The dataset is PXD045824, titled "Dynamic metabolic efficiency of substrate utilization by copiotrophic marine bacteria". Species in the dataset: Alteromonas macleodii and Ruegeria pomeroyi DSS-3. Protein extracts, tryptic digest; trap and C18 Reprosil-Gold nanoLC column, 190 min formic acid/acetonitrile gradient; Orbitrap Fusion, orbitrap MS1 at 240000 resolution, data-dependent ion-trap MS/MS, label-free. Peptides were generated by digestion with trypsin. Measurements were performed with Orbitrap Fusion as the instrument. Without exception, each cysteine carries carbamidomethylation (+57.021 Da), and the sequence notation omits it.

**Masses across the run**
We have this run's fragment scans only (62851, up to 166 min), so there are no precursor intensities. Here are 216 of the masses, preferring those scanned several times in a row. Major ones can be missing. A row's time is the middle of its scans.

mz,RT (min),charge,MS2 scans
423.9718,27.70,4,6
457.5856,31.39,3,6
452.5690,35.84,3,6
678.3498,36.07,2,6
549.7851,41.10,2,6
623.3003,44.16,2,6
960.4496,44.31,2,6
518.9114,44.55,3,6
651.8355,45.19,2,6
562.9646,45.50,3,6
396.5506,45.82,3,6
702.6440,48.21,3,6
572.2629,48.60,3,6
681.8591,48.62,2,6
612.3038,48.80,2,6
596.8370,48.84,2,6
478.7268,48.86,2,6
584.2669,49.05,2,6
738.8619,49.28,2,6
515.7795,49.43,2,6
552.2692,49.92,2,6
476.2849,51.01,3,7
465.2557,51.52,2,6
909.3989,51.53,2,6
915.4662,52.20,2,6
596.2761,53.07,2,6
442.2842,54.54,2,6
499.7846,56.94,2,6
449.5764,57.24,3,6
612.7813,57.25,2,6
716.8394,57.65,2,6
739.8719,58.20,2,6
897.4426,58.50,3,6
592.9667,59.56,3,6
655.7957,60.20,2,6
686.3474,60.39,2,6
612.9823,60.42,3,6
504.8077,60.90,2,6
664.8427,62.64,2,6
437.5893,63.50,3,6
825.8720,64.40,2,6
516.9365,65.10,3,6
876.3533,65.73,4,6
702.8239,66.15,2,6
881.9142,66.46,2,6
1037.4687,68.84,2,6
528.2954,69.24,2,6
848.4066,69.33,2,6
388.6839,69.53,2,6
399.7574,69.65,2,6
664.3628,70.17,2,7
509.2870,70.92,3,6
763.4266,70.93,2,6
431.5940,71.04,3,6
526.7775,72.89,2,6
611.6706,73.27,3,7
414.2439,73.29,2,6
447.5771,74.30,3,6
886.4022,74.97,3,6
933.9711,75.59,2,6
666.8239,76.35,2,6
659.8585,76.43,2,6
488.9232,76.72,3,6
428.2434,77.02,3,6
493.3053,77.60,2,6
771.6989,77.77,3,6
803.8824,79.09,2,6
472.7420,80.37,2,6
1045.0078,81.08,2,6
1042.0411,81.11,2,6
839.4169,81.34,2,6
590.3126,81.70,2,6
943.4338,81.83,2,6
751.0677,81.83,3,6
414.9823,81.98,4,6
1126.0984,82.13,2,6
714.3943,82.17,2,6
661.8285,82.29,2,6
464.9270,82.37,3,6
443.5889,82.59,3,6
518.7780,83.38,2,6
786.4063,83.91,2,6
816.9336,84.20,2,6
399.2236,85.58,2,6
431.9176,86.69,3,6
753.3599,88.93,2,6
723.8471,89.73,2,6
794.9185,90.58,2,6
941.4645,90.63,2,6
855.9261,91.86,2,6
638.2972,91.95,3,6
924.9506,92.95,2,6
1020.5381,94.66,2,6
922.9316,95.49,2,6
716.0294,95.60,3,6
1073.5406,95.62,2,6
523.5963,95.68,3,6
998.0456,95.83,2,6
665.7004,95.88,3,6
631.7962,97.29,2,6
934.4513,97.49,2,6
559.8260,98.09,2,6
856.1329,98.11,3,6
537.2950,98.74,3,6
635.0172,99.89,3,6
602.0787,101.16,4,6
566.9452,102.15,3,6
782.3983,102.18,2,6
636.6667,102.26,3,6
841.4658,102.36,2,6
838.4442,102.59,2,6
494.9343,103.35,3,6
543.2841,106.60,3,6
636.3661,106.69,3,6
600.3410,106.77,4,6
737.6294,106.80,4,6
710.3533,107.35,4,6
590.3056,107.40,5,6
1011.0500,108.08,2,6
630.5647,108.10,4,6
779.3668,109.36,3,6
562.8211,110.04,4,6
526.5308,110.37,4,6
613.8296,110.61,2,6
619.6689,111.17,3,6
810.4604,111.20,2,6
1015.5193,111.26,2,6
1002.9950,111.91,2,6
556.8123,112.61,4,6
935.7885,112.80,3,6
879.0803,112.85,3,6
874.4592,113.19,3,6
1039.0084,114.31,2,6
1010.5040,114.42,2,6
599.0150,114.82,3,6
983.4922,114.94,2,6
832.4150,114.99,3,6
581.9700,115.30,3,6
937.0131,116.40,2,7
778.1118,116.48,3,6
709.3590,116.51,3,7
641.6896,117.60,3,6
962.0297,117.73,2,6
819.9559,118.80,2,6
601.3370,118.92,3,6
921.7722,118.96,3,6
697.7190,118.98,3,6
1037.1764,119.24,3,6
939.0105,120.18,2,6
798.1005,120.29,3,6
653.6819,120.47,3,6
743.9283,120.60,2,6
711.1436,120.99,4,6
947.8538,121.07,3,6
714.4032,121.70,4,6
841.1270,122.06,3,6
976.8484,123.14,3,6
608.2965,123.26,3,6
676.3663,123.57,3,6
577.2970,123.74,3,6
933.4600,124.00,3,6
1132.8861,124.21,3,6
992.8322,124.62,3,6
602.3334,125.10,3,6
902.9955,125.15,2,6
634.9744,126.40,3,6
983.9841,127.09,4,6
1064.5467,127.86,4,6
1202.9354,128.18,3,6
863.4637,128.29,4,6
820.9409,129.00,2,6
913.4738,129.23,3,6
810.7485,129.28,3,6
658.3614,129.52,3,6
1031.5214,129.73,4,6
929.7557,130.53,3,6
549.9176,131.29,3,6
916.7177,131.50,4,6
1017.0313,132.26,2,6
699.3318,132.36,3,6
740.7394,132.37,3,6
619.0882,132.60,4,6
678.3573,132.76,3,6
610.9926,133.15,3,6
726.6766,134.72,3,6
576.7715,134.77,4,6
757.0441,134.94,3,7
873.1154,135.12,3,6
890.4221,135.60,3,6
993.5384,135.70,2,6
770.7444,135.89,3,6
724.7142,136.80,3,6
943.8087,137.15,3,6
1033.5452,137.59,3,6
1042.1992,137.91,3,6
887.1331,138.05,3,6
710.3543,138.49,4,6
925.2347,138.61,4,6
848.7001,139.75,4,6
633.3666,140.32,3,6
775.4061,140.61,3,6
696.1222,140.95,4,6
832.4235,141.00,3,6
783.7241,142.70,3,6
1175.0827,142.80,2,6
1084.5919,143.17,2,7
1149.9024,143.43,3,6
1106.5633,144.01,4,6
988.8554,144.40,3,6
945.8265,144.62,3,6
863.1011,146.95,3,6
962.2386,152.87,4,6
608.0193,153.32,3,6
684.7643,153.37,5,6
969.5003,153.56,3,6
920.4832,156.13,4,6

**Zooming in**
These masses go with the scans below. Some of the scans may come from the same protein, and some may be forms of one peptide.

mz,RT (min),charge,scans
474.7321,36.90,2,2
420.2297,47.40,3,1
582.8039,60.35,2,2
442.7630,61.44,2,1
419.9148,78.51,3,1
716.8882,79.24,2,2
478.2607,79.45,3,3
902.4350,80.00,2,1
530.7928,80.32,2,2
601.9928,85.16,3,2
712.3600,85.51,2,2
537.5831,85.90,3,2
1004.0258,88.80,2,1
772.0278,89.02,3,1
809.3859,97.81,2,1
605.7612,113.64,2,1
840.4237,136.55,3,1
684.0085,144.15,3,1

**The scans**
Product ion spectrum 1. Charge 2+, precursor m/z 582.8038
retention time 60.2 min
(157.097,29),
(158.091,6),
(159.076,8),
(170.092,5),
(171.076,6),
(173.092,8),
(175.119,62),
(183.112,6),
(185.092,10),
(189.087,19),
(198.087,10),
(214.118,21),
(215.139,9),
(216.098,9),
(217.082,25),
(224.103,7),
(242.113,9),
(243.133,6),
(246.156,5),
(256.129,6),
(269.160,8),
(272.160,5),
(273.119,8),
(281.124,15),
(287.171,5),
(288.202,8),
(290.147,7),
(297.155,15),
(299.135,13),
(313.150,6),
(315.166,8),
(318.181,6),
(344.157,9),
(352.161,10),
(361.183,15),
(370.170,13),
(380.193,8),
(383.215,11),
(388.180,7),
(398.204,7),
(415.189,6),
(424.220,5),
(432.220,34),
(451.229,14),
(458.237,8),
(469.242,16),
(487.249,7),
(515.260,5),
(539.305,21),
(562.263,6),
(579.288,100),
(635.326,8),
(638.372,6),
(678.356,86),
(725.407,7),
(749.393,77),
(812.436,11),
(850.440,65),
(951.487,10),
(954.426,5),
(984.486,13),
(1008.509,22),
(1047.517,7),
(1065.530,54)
Assigned peaks: 175.12 = y1, 290.15 = y2, 361.18 = y3, 432.22 = y4, 579.29 = y5, 678.36 = y6, 749.39 = y7, 850.44 = y8, 951.49 = y9, 1008.51 = y10, 1065.53 = y11, 157.10 = b2, 214.12 = b3, 315.17 = b4, 487.25 = b6, 158.09 = y1-NH3, 273.12 = y2-NH3, 344.16 = y3-NH3, 415.19 = y4-NH3, 562.26 = y5-NH3, 1047.52 = y11-H2O, 297.16 = b4-H2O, 398.20 = b5-H2O, 469.24 = b6-H2O, 287.17 = a4, 159.08 = int(GT), 173.09 = int(TA), 198.09 = int(GGT-H2O), 216.10 = int(GGT), 272.16 = int(TAV), 318.18 = int(AVF)
Call: VGGTTAVFAADR (prob. 99%)
Source protein: 3-deoxy-D-manno-octulosonate cytidylyltransferase (kdsB, Q5LWI2)
Apparently also in the isolation window: SELEGDMGDSSVGVHAR (3+), giving 217.08 = b2, 246.16 = y2, 383.22 = y3, 539.31 = y5, 638.37 = y6, 725.41 = y7, 812.44 = y8, 984.49 = y10

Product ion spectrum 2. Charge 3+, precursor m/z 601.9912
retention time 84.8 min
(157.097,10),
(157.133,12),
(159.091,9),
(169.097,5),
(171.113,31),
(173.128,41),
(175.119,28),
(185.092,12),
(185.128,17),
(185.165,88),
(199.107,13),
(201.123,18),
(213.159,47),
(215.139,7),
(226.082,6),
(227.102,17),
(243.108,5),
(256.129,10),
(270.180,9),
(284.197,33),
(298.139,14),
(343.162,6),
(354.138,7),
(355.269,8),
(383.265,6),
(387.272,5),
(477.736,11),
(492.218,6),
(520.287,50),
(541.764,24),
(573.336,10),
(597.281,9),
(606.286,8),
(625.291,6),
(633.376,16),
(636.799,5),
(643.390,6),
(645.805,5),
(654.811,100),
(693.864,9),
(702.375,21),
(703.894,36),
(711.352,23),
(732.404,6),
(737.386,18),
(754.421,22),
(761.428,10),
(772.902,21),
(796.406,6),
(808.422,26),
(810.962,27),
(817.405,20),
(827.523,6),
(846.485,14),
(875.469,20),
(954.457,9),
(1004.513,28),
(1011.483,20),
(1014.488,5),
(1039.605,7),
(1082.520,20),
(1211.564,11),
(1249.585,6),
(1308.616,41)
Assigned peaks: 175.12 = y1, 387.27 = y3, 573.34 = y5, 702.38 = y6, 817.41 = y7, 954.46 = y8, 477.74 = y8++, 1011.48 = y9, 1082.52 = y10, 541.76 = y10++, 1211.56 = y11, 606.29 = y11++, 1308.62 = y12, 654.81 = y12++, 711.35 = y13++, 796.41 = y15++, 213.16 = b2, 284.20 = b3, 383.27 = b4, 597.28 = y11-H2O++, 645.81 = y12-H2O++, 185.17 = a2, 355.27 = a4, 171.11 = int(VA), 199.11 = int(PE-CO), 227.10 = int(PE), 270.18 = int(VAV), 298.14 = int(PEA), 492.22 = int(PEAGH)
Call: LVAVLPEAGHDEGEVLR (prob. 99%)
Source protein: Copper-translocating P-type ATPase (SPOA0365, Q5LKL6)
Apparently also in the isolation window: SIENQLPFTR (2+), giving 201.12 = b2, 520.29 = y4, 761.43 = y6, 875.47 = y7, 1004.51 = y8

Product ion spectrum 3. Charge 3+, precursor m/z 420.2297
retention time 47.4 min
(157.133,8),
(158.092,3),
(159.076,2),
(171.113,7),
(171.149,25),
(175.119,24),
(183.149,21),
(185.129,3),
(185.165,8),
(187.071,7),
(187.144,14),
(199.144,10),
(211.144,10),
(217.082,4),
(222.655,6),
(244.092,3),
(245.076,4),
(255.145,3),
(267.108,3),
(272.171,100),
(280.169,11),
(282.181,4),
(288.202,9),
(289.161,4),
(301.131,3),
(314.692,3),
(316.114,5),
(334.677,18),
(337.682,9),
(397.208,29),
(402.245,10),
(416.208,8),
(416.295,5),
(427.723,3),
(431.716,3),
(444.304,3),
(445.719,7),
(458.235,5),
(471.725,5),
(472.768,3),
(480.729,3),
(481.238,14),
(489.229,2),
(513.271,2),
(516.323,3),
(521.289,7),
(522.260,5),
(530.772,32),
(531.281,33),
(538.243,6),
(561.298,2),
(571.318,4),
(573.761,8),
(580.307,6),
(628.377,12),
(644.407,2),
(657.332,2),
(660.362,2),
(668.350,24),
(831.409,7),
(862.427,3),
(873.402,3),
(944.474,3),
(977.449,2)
Assigned peaks: 175.12 = y1, 288.20 = y2, 444.30 = y3, 222.66 = y3++, 280.17 = y4++, 337.68 = y5++, 445.72 = y7++, 481.24 = y8++, 530.77 = y9++, 580.31 = y10++, 199.14 = b2, 158.09 = y1-NH3, 657.33 = y5-NH3, 873.40 = y7-NH3, 522.26 = y9-NH3++, 171.15 = a2
Call: VVVATDDDRIR (prob. 99%)
Source protein: 3-deoxy-D-manno-octulosonate cytidylyltransferase (kdsB, Q5LWI2)
Apparently also in the isolation window: AVLDSDVEKER (3+), giving 171.11 = b2, 561.30 = y4, 660.36 = y5, 862.43 = y7, 977.45 = y8

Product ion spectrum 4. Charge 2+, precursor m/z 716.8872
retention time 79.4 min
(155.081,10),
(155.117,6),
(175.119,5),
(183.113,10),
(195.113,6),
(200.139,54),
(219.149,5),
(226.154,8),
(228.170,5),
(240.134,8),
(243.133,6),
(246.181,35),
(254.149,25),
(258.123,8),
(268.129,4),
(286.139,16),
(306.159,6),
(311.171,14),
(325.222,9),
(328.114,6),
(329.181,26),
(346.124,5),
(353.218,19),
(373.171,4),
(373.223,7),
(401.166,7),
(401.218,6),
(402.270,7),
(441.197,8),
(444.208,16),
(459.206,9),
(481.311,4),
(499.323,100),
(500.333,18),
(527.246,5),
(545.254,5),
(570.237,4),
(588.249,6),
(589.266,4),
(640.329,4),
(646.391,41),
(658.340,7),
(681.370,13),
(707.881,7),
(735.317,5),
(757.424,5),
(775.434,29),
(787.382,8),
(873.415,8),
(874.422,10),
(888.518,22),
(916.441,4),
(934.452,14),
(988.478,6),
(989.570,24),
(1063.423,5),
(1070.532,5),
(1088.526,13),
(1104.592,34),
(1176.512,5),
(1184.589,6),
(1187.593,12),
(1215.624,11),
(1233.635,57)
Assigned peaks: 246.18 = y2, 402.27 = y4, 499.32 = y5, 646.39 = y6, 775.43 = y7, 888.52 = y8, 989.57 = y9, 1104.59 = y10, 1233.64 = y11, 681.37 = y12++, 200.14 = b2, 329.18 = b3, 444.21 = b4, 545.25 = b5, 658.34 = b6, 787.38 = b7, 934.45 = b8, 1088.53 = b10, 1187.59 = b11, 228.17 = y2-H2O, 757.42 = y7-H2O, 1215.62 = y11-H2O, 183.11 = b2-NH3, 311.17 = b3-H2O, 527.25 = b5-H2O, 640.33 = b6-H2O, 916.44 = b8-H2O, 707.88 = parent-H2O++, 155.08 = int(PG), 243.13 = int(LE), 254.15 = int(PGV), 328.11 = int(EDT-H2O), 346.12 = int(EDT), 353.22 = int(PGVV), 373.17 = int(KED), 401.22 = int(FPGV), 459.21 = int(EDTL)
Call: AKEDTLEFPGVVK (prob. 99%)
Source protein: Translation initiation factor IF-1 (infA, Q5LLF0)

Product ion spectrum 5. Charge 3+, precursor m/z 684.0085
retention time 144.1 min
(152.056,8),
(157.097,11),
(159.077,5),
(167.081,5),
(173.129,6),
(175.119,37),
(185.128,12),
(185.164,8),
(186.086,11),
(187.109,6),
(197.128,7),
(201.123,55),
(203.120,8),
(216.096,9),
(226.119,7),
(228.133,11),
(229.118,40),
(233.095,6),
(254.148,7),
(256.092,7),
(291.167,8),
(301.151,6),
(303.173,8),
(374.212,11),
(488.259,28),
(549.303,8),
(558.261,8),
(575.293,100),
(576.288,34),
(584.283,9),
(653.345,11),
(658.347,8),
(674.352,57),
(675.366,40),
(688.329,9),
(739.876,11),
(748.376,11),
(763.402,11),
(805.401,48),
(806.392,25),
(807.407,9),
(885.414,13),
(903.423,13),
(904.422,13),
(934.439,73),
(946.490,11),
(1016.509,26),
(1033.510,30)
Assigned peaks: 175.12 = y1, 303.17 = y2, 374.21 = y3, 488.26 = y4, 575.29 = y5, 674.35 = y6, 805.40 = y7, 934.44 = y8, 1033.51 = y9, 157.10 = b2, 228.13 = b3, 688.33 = b7, 903.42 = b9, 1016.51 = b10, 558.26 = y5-NH3, 885.41 = b9-H2O, 173.13 = int(LS-CO), 186.09 = int(NA), 187.11 = int(VS), 201.12 = int(LS), 216.10 = int(SQ), 229.12 = int(VE), 233.10 = int(TM), 301.15 = int(VSN), 904.42 = b9 M+1
Call: VGADTMLSQIVEMVSNAQR isolated at M+1 (prob. 99%)
Source protein: Copper-translocating P-type ATPase (SPOA0365, Q5LKL6)

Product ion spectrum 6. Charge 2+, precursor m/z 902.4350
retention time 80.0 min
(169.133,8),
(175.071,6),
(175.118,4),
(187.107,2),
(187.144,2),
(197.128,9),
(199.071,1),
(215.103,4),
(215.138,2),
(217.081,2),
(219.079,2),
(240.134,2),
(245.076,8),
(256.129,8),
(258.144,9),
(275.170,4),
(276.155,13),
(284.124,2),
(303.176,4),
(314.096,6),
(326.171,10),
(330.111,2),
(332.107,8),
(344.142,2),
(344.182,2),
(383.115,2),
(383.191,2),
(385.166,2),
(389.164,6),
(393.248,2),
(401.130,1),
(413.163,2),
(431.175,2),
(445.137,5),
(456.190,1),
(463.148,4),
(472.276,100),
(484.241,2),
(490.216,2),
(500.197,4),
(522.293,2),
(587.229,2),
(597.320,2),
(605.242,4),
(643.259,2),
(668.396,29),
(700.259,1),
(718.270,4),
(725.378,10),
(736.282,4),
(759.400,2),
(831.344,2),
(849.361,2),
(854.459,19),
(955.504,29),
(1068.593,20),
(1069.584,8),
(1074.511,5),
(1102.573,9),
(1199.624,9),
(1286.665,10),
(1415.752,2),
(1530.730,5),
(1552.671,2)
Assigned peaks: 276.16 = y2, 472.28 = y4, 668.40 = y6, 854.46 = y8, 955.50 = y9, 1068.59 = y10, 1199.62 = y11, 1286.67 = y12, 1530.73 = y14, 175.07 = b2, 389.16 = b4, 605.24 = b6, 736.28 = b7, 849.36 = b8, 258.14 = y2-H2O, 256.13 = b3-H2O, 500.20 = b5-H2O, 587.23 = b6-H2O, 718.27 = b7-H2O, 831.34 = b8-H2O, 169.13 = int(PV-CO), 187.11 = int(SV), 187.14 = int(IT-CO), 197.13 = int(PV), 199.07 = int(ES-H2O), 215.10 = int(VD), 215.14 = int(IT), 217.08 = int(ES), 219.08 = int(SM), 245.08 = int(DE), 284.12 = int(GEP), 314.10 = int(DES-H2O), 326.17 = int(EPV), 332.11 = int(DES), 344.14 = int(VDE), 383.19 = int(GEPV), 393.25 = int(PVPV), 431.18 = int(SVDE), 463.15 = int(DESM), 522.29 = int(PVPVE)
Call: SSVDESMITGEPVPVEK (prob. 99%)
Source protein: Copper-translocating P-type ATPase (SPOA0365, Q5LKL6)

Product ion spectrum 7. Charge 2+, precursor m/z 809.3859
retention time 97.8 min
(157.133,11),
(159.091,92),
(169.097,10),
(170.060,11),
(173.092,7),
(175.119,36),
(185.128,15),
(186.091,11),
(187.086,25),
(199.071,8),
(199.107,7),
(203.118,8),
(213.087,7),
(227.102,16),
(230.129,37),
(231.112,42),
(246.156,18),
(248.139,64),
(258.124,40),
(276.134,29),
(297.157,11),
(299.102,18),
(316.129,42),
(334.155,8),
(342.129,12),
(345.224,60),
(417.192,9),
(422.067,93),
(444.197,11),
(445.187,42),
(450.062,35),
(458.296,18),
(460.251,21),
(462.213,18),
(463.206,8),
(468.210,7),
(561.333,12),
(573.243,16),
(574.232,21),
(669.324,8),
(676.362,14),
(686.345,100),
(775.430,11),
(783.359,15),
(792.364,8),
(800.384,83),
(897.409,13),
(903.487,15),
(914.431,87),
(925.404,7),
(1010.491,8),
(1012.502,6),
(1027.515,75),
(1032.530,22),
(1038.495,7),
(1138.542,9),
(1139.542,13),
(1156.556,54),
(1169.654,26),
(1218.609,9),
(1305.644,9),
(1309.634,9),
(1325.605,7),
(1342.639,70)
Assigned peaks: 175.12 = y1, 246.16 = y2, 345.22 = y3, 460.25 = y4, 686.35 = y6, 800.38 = y7, 914.43 = y8, 1027.52 = y9, 1156.56 = y10, 1342.64 = y11, 276.13 = b2, 462.21 = b3, 669.32 = y6-NH3, 783.36 = y7-NH3, 897.41 = y8-NH3, 1010.49 = y9-NH3, 1138.54 = y10-H2O, 1325.61 = y11-NH3, 258.12 = b2-H2O, 444.20 = b3-H2O, 445.19 = b3-NH3, 573.24 = b4-H2O, 574.23 = b4-NH3, 248.14 = a2, 199.11 = int(PE-CO), 227.10 = int(PE), 316.13 = int(WE), 334.16 = int(FW), 342.13 = int(PED), 159.09 = immonium W
Call: QFWELNNPEDVAR (prob. 99%)
Source protein: 3-deoxy-D-manno-octulosonate cytidylyltransferase (kdsB, Q5LWI2)

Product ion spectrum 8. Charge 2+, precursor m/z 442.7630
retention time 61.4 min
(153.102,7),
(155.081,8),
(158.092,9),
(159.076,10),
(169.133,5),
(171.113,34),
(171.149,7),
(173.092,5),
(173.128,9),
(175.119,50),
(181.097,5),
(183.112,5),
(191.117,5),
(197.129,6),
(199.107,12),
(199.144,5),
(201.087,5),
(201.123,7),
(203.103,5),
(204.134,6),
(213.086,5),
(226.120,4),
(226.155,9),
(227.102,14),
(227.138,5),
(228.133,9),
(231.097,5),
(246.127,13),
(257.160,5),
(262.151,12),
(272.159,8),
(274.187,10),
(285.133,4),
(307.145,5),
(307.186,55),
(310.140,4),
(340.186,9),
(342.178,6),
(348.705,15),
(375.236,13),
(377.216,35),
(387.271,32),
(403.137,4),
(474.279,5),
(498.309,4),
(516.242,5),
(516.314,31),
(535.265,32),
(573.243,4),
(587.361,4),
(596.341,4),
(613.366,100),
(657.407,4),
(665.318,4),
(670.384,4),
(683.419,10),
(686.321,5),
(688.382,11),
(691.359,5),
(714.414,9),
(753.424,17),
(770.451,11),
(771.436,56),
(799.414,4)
Assigned peaks: 175.12 = y1, 274.19 = y2, 387.27 = y3, 516.31 = y4, 613.37 = y5, 307.19 = y5++, 714.41 = y6, 771.44 = y7, 171.11 = b2, 272.16 = b3, 158.09 = y1-NH3, 257.16 = y2-NH3, 596.34 = y5-NH3, 348.71 = y6-H2O++, 753.42 = y7-H2O, 377.22 = y7-H2O++, 153.10 = b2-H2O, 159.08 = int(GT), 181.10 = int(TP-H2O), 199.11 = int(TP), 227.10 = int(PE), 340.19 = int(PEL)
Call: IGTPELVR (prob. 99%)
Source protein: Serine hydroxymethyltransferase (glyA-3, Q5LMN4)

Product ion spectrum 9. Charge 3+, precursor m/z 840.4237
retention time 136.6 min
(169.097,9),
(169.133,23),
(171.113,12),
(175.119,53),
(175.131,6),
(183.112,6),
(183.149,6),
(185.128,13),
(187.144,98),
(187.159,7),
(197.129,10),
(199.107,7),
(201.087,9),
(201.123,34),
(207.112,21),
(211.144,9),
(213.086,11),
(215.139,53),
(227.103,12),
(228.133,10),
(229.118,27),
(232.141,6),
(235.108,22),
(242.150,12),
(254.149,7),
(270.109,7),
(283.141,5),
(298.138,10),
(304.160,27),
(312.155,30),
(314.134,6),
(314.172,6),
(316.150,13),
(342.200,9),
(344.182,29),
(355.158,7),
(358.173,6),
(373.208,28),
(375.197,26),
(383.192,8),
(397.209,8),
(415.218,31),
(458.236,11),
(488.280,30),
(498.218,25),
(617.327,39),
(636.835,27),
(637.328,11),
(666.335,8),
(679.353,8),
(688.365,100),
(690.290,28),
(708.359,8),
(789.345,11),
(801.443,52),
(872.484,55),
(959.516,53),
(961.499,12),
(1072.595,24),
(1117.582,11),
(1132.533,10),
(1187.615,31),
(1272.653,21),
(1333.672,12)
Assigned peaks: 175.12 = y1, 304.16 = y2, 375.20 = y3, 488.28 = y4, 617.33 = y5, 688.37 = y6, 801.44 = y7, 872.48 = y8, 959.52 = y9, 1072.60 = y10, 1187.62 = y11, 215.14 = b2, 344.18 = b3, 415.22 = b4, 1132.53 = b11, 358.17 = y3-NH3, 197.13 = b2-H2O, 397.21 = b4-H2O, 708.36 = b7-H2O, 187.14 = a2, 169.10 = int(AP), 183.11 = int(SL-H2O), 185.13 = int(AL), 201.09 = int(EA), 201.12 = int(SL), 229.12 = int(LD), 298.14 = int(EAP), 312.16 = int(PVD), 314.17 = int(IEA), 316.15 = int(SLD), 342.20 = int(LDL), 383.19 = int(APVD), 498.22 = int(PVDAD)
Call: TIEAPVDADGYSLDLSALAELAER (prob. 99%)
Source protein: Serine hydroxymethyltransferase (glyA-3, Q5LMN4)

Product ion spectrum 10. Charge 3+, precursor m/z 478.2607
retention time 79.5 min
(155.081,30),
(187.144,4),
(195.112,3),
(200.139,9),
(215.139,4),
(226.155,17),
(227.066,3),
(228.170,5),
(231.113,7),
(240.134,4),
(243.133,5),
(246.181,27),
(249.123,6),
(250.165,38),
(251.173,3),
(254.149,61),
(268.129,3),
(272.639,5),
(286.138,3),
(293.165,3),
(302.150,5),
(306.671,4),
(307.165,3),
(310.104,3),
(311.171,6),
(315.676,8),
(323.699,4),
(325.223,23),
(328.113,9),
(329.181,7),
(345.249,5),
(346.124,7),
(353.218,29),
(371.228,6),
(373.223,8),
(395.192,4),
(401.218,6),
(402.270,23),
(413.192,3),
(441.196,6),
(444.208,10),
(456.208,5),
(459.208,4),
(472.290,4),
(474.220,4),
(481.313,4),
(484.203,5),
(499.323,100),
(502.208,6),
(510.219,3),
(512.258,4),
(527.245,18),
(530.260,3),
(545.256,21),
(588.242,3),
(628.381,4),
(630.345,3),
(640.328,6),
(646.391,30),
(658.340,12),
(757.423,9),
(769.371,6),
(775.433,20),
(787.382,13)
The same neutral mass as scan 4, in a different charge state and at about the same time. Recurring here: scan 4's b5, b6, b7, y2, y4, y5, y6 and y7.
Assigned peaks: 246.18 = y2, 345.25 = y3, 402.27 = y4, 499.32 = y5, 250.17 = y5++, 646.39 = y6, 323.70 = y6++, 775.43 = y7, 200.14 = b2, 329.18 = b3, 444.21 = b4, 545.26 = b5, 658.34 = b6, 787.38 = b7, 228.17 = y2-H2O, 757.42 = y7-H2O, 311.17 = b3-H2O, 527.25 = b5-H2O, 640.33 = b6-H2O, 769.37 = b7-H2O, 630.35 = a6, 155.08 = int(PG), 187.14 = int(TL-CO), 215.14 = int(TL), 243.13 = int(LE), 254.15 = int(PGV), 302.15 = int(FPG), 328.11 = int(EDT-H2O), 346.12 = int(EDT), 353.22 = int(PGVV), 401.22 = int(FPGV), 459.21 = int(EDTL), 474.22 = int(KEDT)
Call: AKEDTLEFPGVVK (prob. 99%)
Source protein: Translation initiation factor IF-1 (infA, Q5LLF0)

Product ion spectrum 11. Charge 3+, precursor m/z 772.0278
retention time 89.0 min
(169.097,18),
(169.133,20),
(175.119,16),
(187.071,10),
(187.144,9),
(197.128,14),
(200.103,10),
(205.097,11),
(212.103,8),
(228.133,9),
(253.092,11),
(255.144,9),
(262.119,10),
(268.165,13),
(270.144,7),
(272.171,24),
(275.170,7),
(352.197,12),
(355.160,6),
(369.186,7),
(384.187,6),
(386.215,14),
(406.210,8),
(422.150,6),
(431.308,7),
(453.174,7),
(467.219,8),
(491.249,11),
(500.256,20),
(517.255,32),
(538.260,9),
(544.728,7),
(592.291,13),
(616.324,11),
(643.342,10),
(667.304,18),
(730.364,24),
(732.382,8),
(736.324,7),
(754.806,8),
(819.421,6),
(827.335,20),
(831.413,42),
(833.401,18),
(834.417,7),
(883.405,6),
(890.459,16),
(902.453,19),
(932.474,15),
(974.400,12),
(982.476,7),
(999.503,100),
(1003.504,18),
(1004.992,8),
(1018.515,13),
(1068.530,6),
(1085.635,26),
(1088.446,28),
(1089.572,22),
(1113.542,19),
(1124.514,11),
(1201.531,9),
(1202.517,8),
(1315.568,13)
Assigned peaks: 175.12 = y1, 272.17 = y2, 386.22 = y3, 517.26 = y4, 616.32 = y5, 730.36 = y6, 831.41 = y7, 902.45 = y8, 999.50 = y9, 500.26 = y9++, 1113.54 = y10, 352.20 = b3, 467.22 = b4, 538.26 = b5, 667.30 = b6, 827.34 = b7, 974.40 = b8, 1088.45 = b9, 544.73 = b9++, 1201.53 = b10, 1315.57 = b11, 255.14 = y2-NH3, 369.19 = y3-NH3, 982.48 = y9-NH3, 491.25 = y9-H2O++, 197.13 = b2-H2O, 187.14 = a2, 169.10 = int(PA), 187.07 = int(DA), 212.10 = int(NP), 228.13 = int(NL), 253.09 = int(HD), 262.12 = int(FN), 270.14 = int(PAT), 384.19 = int(NPAT), 422.15 = int(CFN), 453.17 = int(HDAE)
Call: TIHDAECFNLNPATNVMNPR (prob. 99%)
Source protein: Serine hydroxymethyltransferase (glyA-3, Q5LMN4)

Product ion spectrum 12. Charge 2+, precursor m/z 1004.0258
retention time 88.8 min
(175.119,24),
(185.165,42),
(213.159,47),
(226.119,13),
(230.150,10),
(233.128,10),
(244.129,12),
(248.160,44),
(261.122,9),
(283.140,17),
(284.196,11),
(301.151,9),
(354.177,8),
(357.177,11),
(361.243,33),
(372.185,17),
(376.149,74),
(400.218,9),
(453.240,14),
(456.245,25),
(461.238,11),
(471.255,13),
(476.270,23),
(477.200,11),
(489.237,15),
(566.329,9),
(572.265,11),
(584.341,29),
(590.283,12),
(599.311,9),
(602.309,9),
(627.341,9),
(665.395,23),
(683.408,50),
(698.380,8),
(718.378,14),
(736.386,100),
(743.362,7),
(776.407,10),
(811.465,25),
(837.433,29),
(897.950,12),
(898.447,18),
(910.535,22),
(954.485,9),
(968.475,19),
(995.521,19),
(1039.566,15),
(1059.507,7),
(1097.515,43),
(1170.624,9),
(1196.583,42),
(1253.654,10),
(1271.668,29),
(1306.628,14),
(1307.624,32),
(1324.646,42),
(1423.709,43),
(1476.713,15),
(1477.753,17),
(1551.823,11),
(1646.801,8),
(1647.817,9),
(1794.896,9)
Assigned peaks: 248.16 = y2, 361.24 = y3, 476.27 = y4, 736.39 = y6, 837.43 = y7, 968.48 = y8, 1097.52 = y9, 1196.58 = y10, 1324.65 = y11, 1423.71 = y12, 776.41 = y13++, 1794.90 = y16, 897.95 = y16++, 954.49 = y17++, 213.16 = b2, 284.20 = b3, 456.25 = b5, 584.34 = b6, 683.41 = b7, 811.47 = b8, 910.54 = b9, 1039.57 = b10, 1170.62 = b11, 1271.67 = b12, 1646.80 = b15, 230.15 = y2-H2O, 718.38 = y6-H2O, 590.28 = y10-NH3++, 1306.63 = y11-H2O, 1307.62 = y11-NH3, 566.33 = b6-H2O, 665.40 = b7-H2O, 1253.65 = b12-H2O, 185.17 = a2, 995.52 = parent-NH3++, 233.13 = int(PY-CO), 244.13 = int(DK), 261.12 = int(PY), 301.15 = int(GDK), 357.18 = int(QVE), 372.19 = int(AGDK), 376.15 = int(PYD), 400.22 = int(GDKV), 471.26 = int(DKVQ), 477.20 = int(TPYD), 489.24 = int(PYDL), 898.45 = y16++ M+1, 1647.82 = b15 M+1
Call: VLAGDKVQVEMTPYDLTK (prob. 99%)
Source protein: Translation initiation factor IF-1 (infA, Q5LLF0)

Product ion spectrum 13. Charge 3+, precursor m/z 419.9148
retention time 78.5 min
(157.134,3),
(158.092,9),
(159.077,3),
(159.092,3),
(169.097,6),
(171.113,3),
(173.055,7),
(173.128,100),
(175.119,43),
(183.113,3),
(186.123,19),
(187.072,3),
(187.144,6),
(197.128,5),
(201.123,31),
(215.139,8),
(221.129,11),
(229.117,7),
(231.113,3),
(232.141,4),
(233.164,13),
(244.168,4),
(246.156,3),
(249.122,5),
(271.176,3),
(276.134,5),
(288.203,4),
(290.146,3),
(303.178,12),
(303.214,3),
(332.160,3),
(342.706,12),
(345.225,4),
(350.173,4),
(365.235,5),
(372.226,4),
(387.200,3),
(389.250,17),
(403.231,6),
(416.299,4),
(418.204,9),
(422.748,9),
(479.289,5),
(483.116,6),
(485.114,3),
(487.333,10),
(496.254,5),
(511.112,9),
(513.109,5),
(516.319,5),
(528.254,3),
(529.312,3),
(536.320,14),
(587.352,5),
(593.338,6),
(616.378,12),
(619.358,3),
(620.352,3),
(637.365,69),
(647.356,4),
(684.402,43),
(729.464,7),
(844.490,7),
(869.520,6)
Assigned peaks: 175.12 = y1, 290.15 = y2, 403.23 = y3, 516.32 = y4, 587.35 = y5, 684.40 = y6, 342.71 = y6++, 869.52 = y8, 276.13 = b3, 158.09 = y1-NH3
Call: GAFIGKPALLDR (prob. 99%)
Source protein: FAD dependent oxidoreductase/aminomethyl transferase (SPOA0063, Q5LLG4)

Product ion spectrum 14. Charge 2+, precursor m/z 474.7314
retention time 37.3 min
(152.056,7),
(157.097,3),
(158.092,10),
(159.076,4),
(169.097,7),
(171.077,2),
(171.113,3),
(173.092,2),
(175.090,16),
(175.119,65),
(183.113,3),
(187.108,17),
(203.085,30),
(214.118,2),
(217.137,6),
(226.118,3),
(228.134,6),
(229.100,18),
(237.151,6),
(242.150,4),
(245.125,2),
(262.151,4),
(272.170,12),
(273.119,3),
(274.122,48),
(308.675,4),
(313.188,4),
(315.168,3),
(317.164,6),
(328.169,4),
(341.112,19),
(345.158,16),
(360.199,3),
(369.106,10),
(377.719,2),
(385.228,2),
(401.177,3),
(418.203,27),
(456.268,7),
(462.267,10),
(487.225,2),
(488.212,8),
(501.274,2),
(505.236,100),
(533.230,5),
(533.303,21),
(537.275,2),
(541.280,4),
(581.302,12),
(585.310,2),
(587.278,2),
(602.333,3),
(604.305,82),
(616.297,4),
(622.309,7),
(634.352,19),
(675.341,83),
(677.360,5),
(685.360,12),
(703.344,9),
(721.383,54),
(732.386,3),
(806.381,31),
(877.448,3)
Assigned peaks: 175.12 = y1, 418.20 = y4, 505.24 = y5, 604.31 = y6, 675.34 = y7, 806.38 = y8, 274.12 = b3, 345.16 = b4, 158.09 = y1-NH3, 273.12 = y2-NH3, 401.18 = y4-NH3, 487.23 = y5-H2O, 488.21 = y5-NH3, 587.28 = y6-NH3, 317.16 = a4, 169.10 = int(VS-H2O), 171.11 = int(AV), 175.09 = int(AM-CO), 187.11 = int(VS), 203.09 = int(AM)
Call: AAMAVSGADR (prob. 99%)
Source protein: 3-deoxy-D-manno-octulosonate cytidylyltransferase (kdsB, Q5LWI2)
Apparently also in the isolation window: AGVSTATVSR (2+), giving 228.13 = b3, 262.15 = y2, 315.17 = b4, 462.27 = y4, 533.30 = y5, 634.35 = y6, 721.38 = y7

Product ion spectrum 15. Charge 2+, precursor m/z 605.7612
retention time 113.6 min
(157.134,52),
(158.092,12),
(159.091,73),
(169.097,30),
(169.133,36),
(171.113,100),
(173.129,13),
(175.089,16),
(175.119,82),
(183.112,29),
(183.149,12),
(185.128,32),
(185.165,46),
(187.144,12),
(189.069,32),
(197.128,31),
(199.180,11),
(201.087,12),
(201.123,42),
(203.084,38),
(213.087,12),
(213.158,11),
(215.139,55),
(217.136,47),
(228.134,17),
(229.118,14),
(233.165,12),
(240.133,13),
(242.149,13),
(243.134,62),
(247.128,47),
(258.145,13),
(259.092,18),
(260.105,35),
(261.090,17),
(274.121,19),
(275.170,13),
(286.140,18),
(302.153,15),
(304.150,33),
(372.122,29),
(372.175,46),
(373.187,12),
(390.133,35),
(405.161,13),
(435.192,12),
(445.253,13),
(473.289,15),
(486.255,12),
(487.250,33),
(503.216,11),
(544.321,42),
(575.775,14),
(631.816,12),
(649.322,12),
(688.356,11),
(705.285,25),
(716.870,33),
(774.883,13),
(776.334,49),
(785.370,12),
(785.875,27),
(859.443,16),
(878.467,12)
Assigned peaks: 247.13 = y2, 304.15 = y3, 435.19 = y4, 243.13 = b2, 372.18 = b3, 503.22 = b4, 776.33 = b7, 229.12 = y2-H2O, 286.14 = y3-H2O, 215.14 = a2, 260.11 = int(AMG), 274.12 = int(MAA), 302.15 = int(MGL), 372.12 = int(EEM-H2O), 373.19 = int(AMGL), 390.13 = int(EEM), 405.16 = int(MMAA)
Call: IEEMMAAMGLD (prob. 99%)
Source protein: 3-deoxy-D-manno-octulosonate cytidylyltransferase (kdsB, Q5LWI2)

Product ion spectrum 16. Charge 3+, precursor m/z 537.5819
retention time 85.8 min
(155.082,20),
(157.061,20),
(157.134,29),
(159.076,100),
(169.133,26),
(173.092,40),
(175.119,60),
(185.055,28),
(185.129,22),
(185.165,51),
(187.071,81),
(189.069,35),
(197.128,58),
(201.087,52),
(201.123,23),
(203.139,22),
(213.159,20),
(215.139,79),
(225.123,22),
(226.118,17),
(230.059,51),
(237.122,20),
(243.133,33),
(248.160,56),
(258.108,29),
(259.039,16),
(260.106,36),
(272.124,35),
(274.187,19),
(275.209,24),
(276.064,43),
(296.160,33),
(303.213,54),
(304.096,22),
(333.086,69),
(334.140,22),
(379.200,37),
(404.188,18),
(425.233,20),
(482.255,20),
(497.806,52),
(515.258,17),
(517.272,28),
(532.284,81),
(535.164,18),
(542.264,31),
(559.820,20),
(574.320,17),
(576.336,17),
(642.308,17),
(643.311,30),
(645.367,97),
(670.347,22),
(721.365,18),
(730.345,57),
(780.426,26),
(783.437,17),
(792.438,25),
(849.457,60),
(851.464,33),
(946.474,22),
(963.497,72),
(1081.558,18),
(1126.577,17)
Assigned peaks: 303.21 = y2, 532.28 = y4, 645.37 = y5, 792.44 = y6, 849.46 = y7, 425.23 = y7++, 963.50 = y8, 482.26 = y8++, 574.32 = y10++, 276.06 = b2, 333.09 = b3, 535.16 = b5, 515.26 = y4-NH3, 946.47 = y8-NH3, 260.11 = int(GMA), 304.10 = int(DGM)
Call: CDGMALNGFLNDRK (prob. 90%)
Source protein: 3-deoxy-D-manno-octulosonate cytidylyltransferase (kdsB, Q5LWI2)

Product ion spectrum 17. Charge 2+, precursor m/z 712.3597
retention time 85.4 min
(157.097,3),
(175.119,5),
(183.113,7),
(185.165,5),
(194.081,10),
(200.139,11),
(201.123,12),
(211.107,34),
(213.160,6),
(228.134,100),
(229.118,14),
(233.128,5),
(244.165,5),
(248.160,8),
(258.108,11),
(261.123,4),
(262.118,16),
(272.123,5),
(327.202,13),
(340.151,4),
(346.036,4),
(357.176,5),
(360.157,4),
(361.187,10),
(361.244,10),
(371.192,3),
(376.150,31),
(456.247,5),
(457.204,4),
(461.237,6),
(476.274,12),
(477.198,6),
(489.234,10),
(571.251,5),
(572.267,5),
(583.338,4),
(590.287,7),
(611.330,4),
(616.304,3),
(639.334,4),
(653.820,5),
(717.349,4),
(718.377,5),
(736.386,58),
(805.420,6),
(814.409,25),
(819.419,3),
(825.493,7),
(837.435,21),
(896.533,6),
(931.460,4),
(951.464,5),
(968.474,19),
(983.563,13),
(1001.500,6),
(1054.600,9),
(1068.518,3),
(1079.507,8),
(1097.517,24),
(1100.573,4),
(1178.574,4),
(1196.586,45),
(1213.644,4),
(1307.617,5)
Compared with scan 12, the neutral mass is about 583.33 Da lighter. The peaks in common include that scan's y2, y3, y4, y6, y7, y8, y9 and y10. Moved by the same mass: scan 12's b8 to 228.13 (b2 here), b9 to 327.20 (b3 here).
Assigned peaks: 248.16 = y2, 361.24 = y3, 476.27 = y4, 639.33 = y5, 736.39 = y6, 837.44 = y7, 968.47 = y8, 1097.52 = y9, 1196.59 = y10, 228.13 = b2, 327.20 = b3, 456.25 = b4, 718.38 = y6-H2O, 819.42 = y7-H2O, 1079.51 = y9-H2O, 1178.57 = y10-H2O, 590.29 = y10-NH3++, 1307.62 = y11-NH3, 653.82 = y11-H2O++, 211.11 = b2-NH3, 200.14 = a2, 201.12 = int(VE-CO), 229.12 = int(VE), 233.13 = int(PY-CO), 261.12 = int(PY), 357.18 = int(QVE), 360.16 = int(VEM), 376.15 = int(PYD), 477.20 = int(TPYD), 489.23 = int(PYDL)
Call: VQVEMTPYDLTK (prob. 99%)
Source protein: Translation initiation factor IF-1 (infA, Q5LLF0)

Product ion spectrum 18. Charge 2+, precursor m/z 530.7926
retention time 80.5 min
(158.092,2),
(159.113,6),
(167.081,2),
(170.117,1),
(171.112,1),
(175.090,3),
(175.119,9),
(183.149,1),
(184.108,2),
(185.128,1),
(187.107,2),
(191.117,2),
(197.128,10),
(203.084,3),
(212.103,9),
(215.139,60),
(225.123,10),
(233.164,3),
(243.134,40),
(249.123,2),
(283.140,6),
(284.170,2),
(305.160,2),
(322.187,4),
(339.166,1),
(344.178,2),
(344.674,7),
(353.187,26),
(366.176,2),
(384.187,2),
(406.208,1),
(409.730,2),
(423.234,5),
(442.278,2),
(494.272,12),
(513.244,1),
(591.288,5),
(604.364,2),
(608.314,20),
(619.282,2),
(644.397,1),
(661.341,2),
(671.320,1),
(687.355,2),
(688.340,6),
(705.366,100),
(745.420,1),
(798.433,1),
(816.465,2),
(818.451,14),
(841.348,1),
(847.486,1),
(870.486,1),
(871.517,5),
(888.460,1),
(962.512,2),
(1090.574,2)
Assigned peaks: 175.12 = y1, 322.19 = y2, 423.23 = y3, 494.27 = y4, 608.31 = y5, 705.37 = y6, 353.19 = y6++, 818.45 = y7, 409.73 = y7++, 243.13 = b2, 158.09 = y1-NH3, 305.16 = y2-NH3, 406.21 = y3-NH3, 591.29 = y5-NH3, 687.36 = y6-H2O, 688.34 = y6-NH3, 344.18 = y6-H2O++, 344.67 = y6-NH3++, 225.12 = b2-H2O, 215.14 = a2, 184.11 = int(PN-CO), 212.10 = int(PN), 249.12 = int(TF), 283.14 = int(PNA), 384.19 = int(PNAT)
Call: ELLPNATFR (prob. 99%)
Source protein: Translation initiation factor IF-1 (infA, Q5LLF0)

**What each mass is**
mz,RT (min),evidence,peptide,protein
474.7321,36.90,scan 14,AAMAVSGADR,kdsB
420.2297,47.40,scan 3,VVVATDDDRIR,kdsB
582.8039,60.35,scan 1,VGGTTAVFAADR,kdsB
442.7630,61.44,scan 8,IGTPELVR,glyA-3
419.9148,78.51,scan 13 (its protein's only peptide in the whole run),GAFIGKPALLDR,FAD dependent oxidoreductase/aminomethyl transferase (Q5LLG4) (rests on one peptide)
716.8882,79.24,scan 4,AKEDTLEFPGVVK,infA
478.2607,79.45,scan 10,AKEDTLEFPGVVK,infA
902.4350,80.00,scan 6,SSVDESMITGEPVPVEK,Copper-translocating P-type ATPase (Q5LKL6)
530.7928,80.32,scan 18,ELLPNATFR,infA
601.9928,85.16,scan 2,LVAVLPEAGHDEGEVLR,Copper-translocating P-type ATPase (Q5LKL6)
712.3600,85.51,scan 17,VQVEMTPYDLTK,infA
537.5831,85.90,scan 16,CDGMALNGFLNDRK,kdsB
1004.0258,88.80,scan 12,VLAGDKVQVEMTPYDLTK,infA
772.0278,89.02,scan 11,TIHDAECFNLNPATNVMNPR,glyA-3
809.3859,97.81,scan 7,QFWELNNPEDVAR,kdsB
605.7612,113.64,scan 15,IEEMMAAMGLD,kdsB
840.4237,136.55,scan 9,TIEAPVDADGYSLDLSALAELAER,glyA-3
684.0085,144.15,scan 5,VGADTMLSQIVEMVSNAQR isolated at M+1,Copper-translocating P-type ATPase (Q5LKL6)

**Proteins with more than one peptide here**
- Scans 1, 3, 7, 14, 15 and 16: 6 peptides of 3-deoxy-D-manno-octulosonate cytidylyltransferase (kdsB, Q5LWI2). These scans cover residues 41-61, 136-149, 153-164 and 243-266 of its 266 residues.
- Scans 2, 5 and 6: 3 peptides of Copper-translocating P-type ATPase (SPOA0365, Q5LKL6). These scans cover residues 317-333, 357-375 and 486-502 of its 785 residues.
- Scans 4, 10, 12, 17 and 18: 4 peptides of Translation initiation factor IF-1 (infA, Q5LLF0). These scans cover residues 2-23 and 47-64 of its 72 residues.
- Scans 8, 9 and 11: 3 peptides of Serine hydroxymethyltransferase (glyA-3, Q5LMN4). These scans cover residues 37-56, 156-179 and 378-385 of its 431 residues.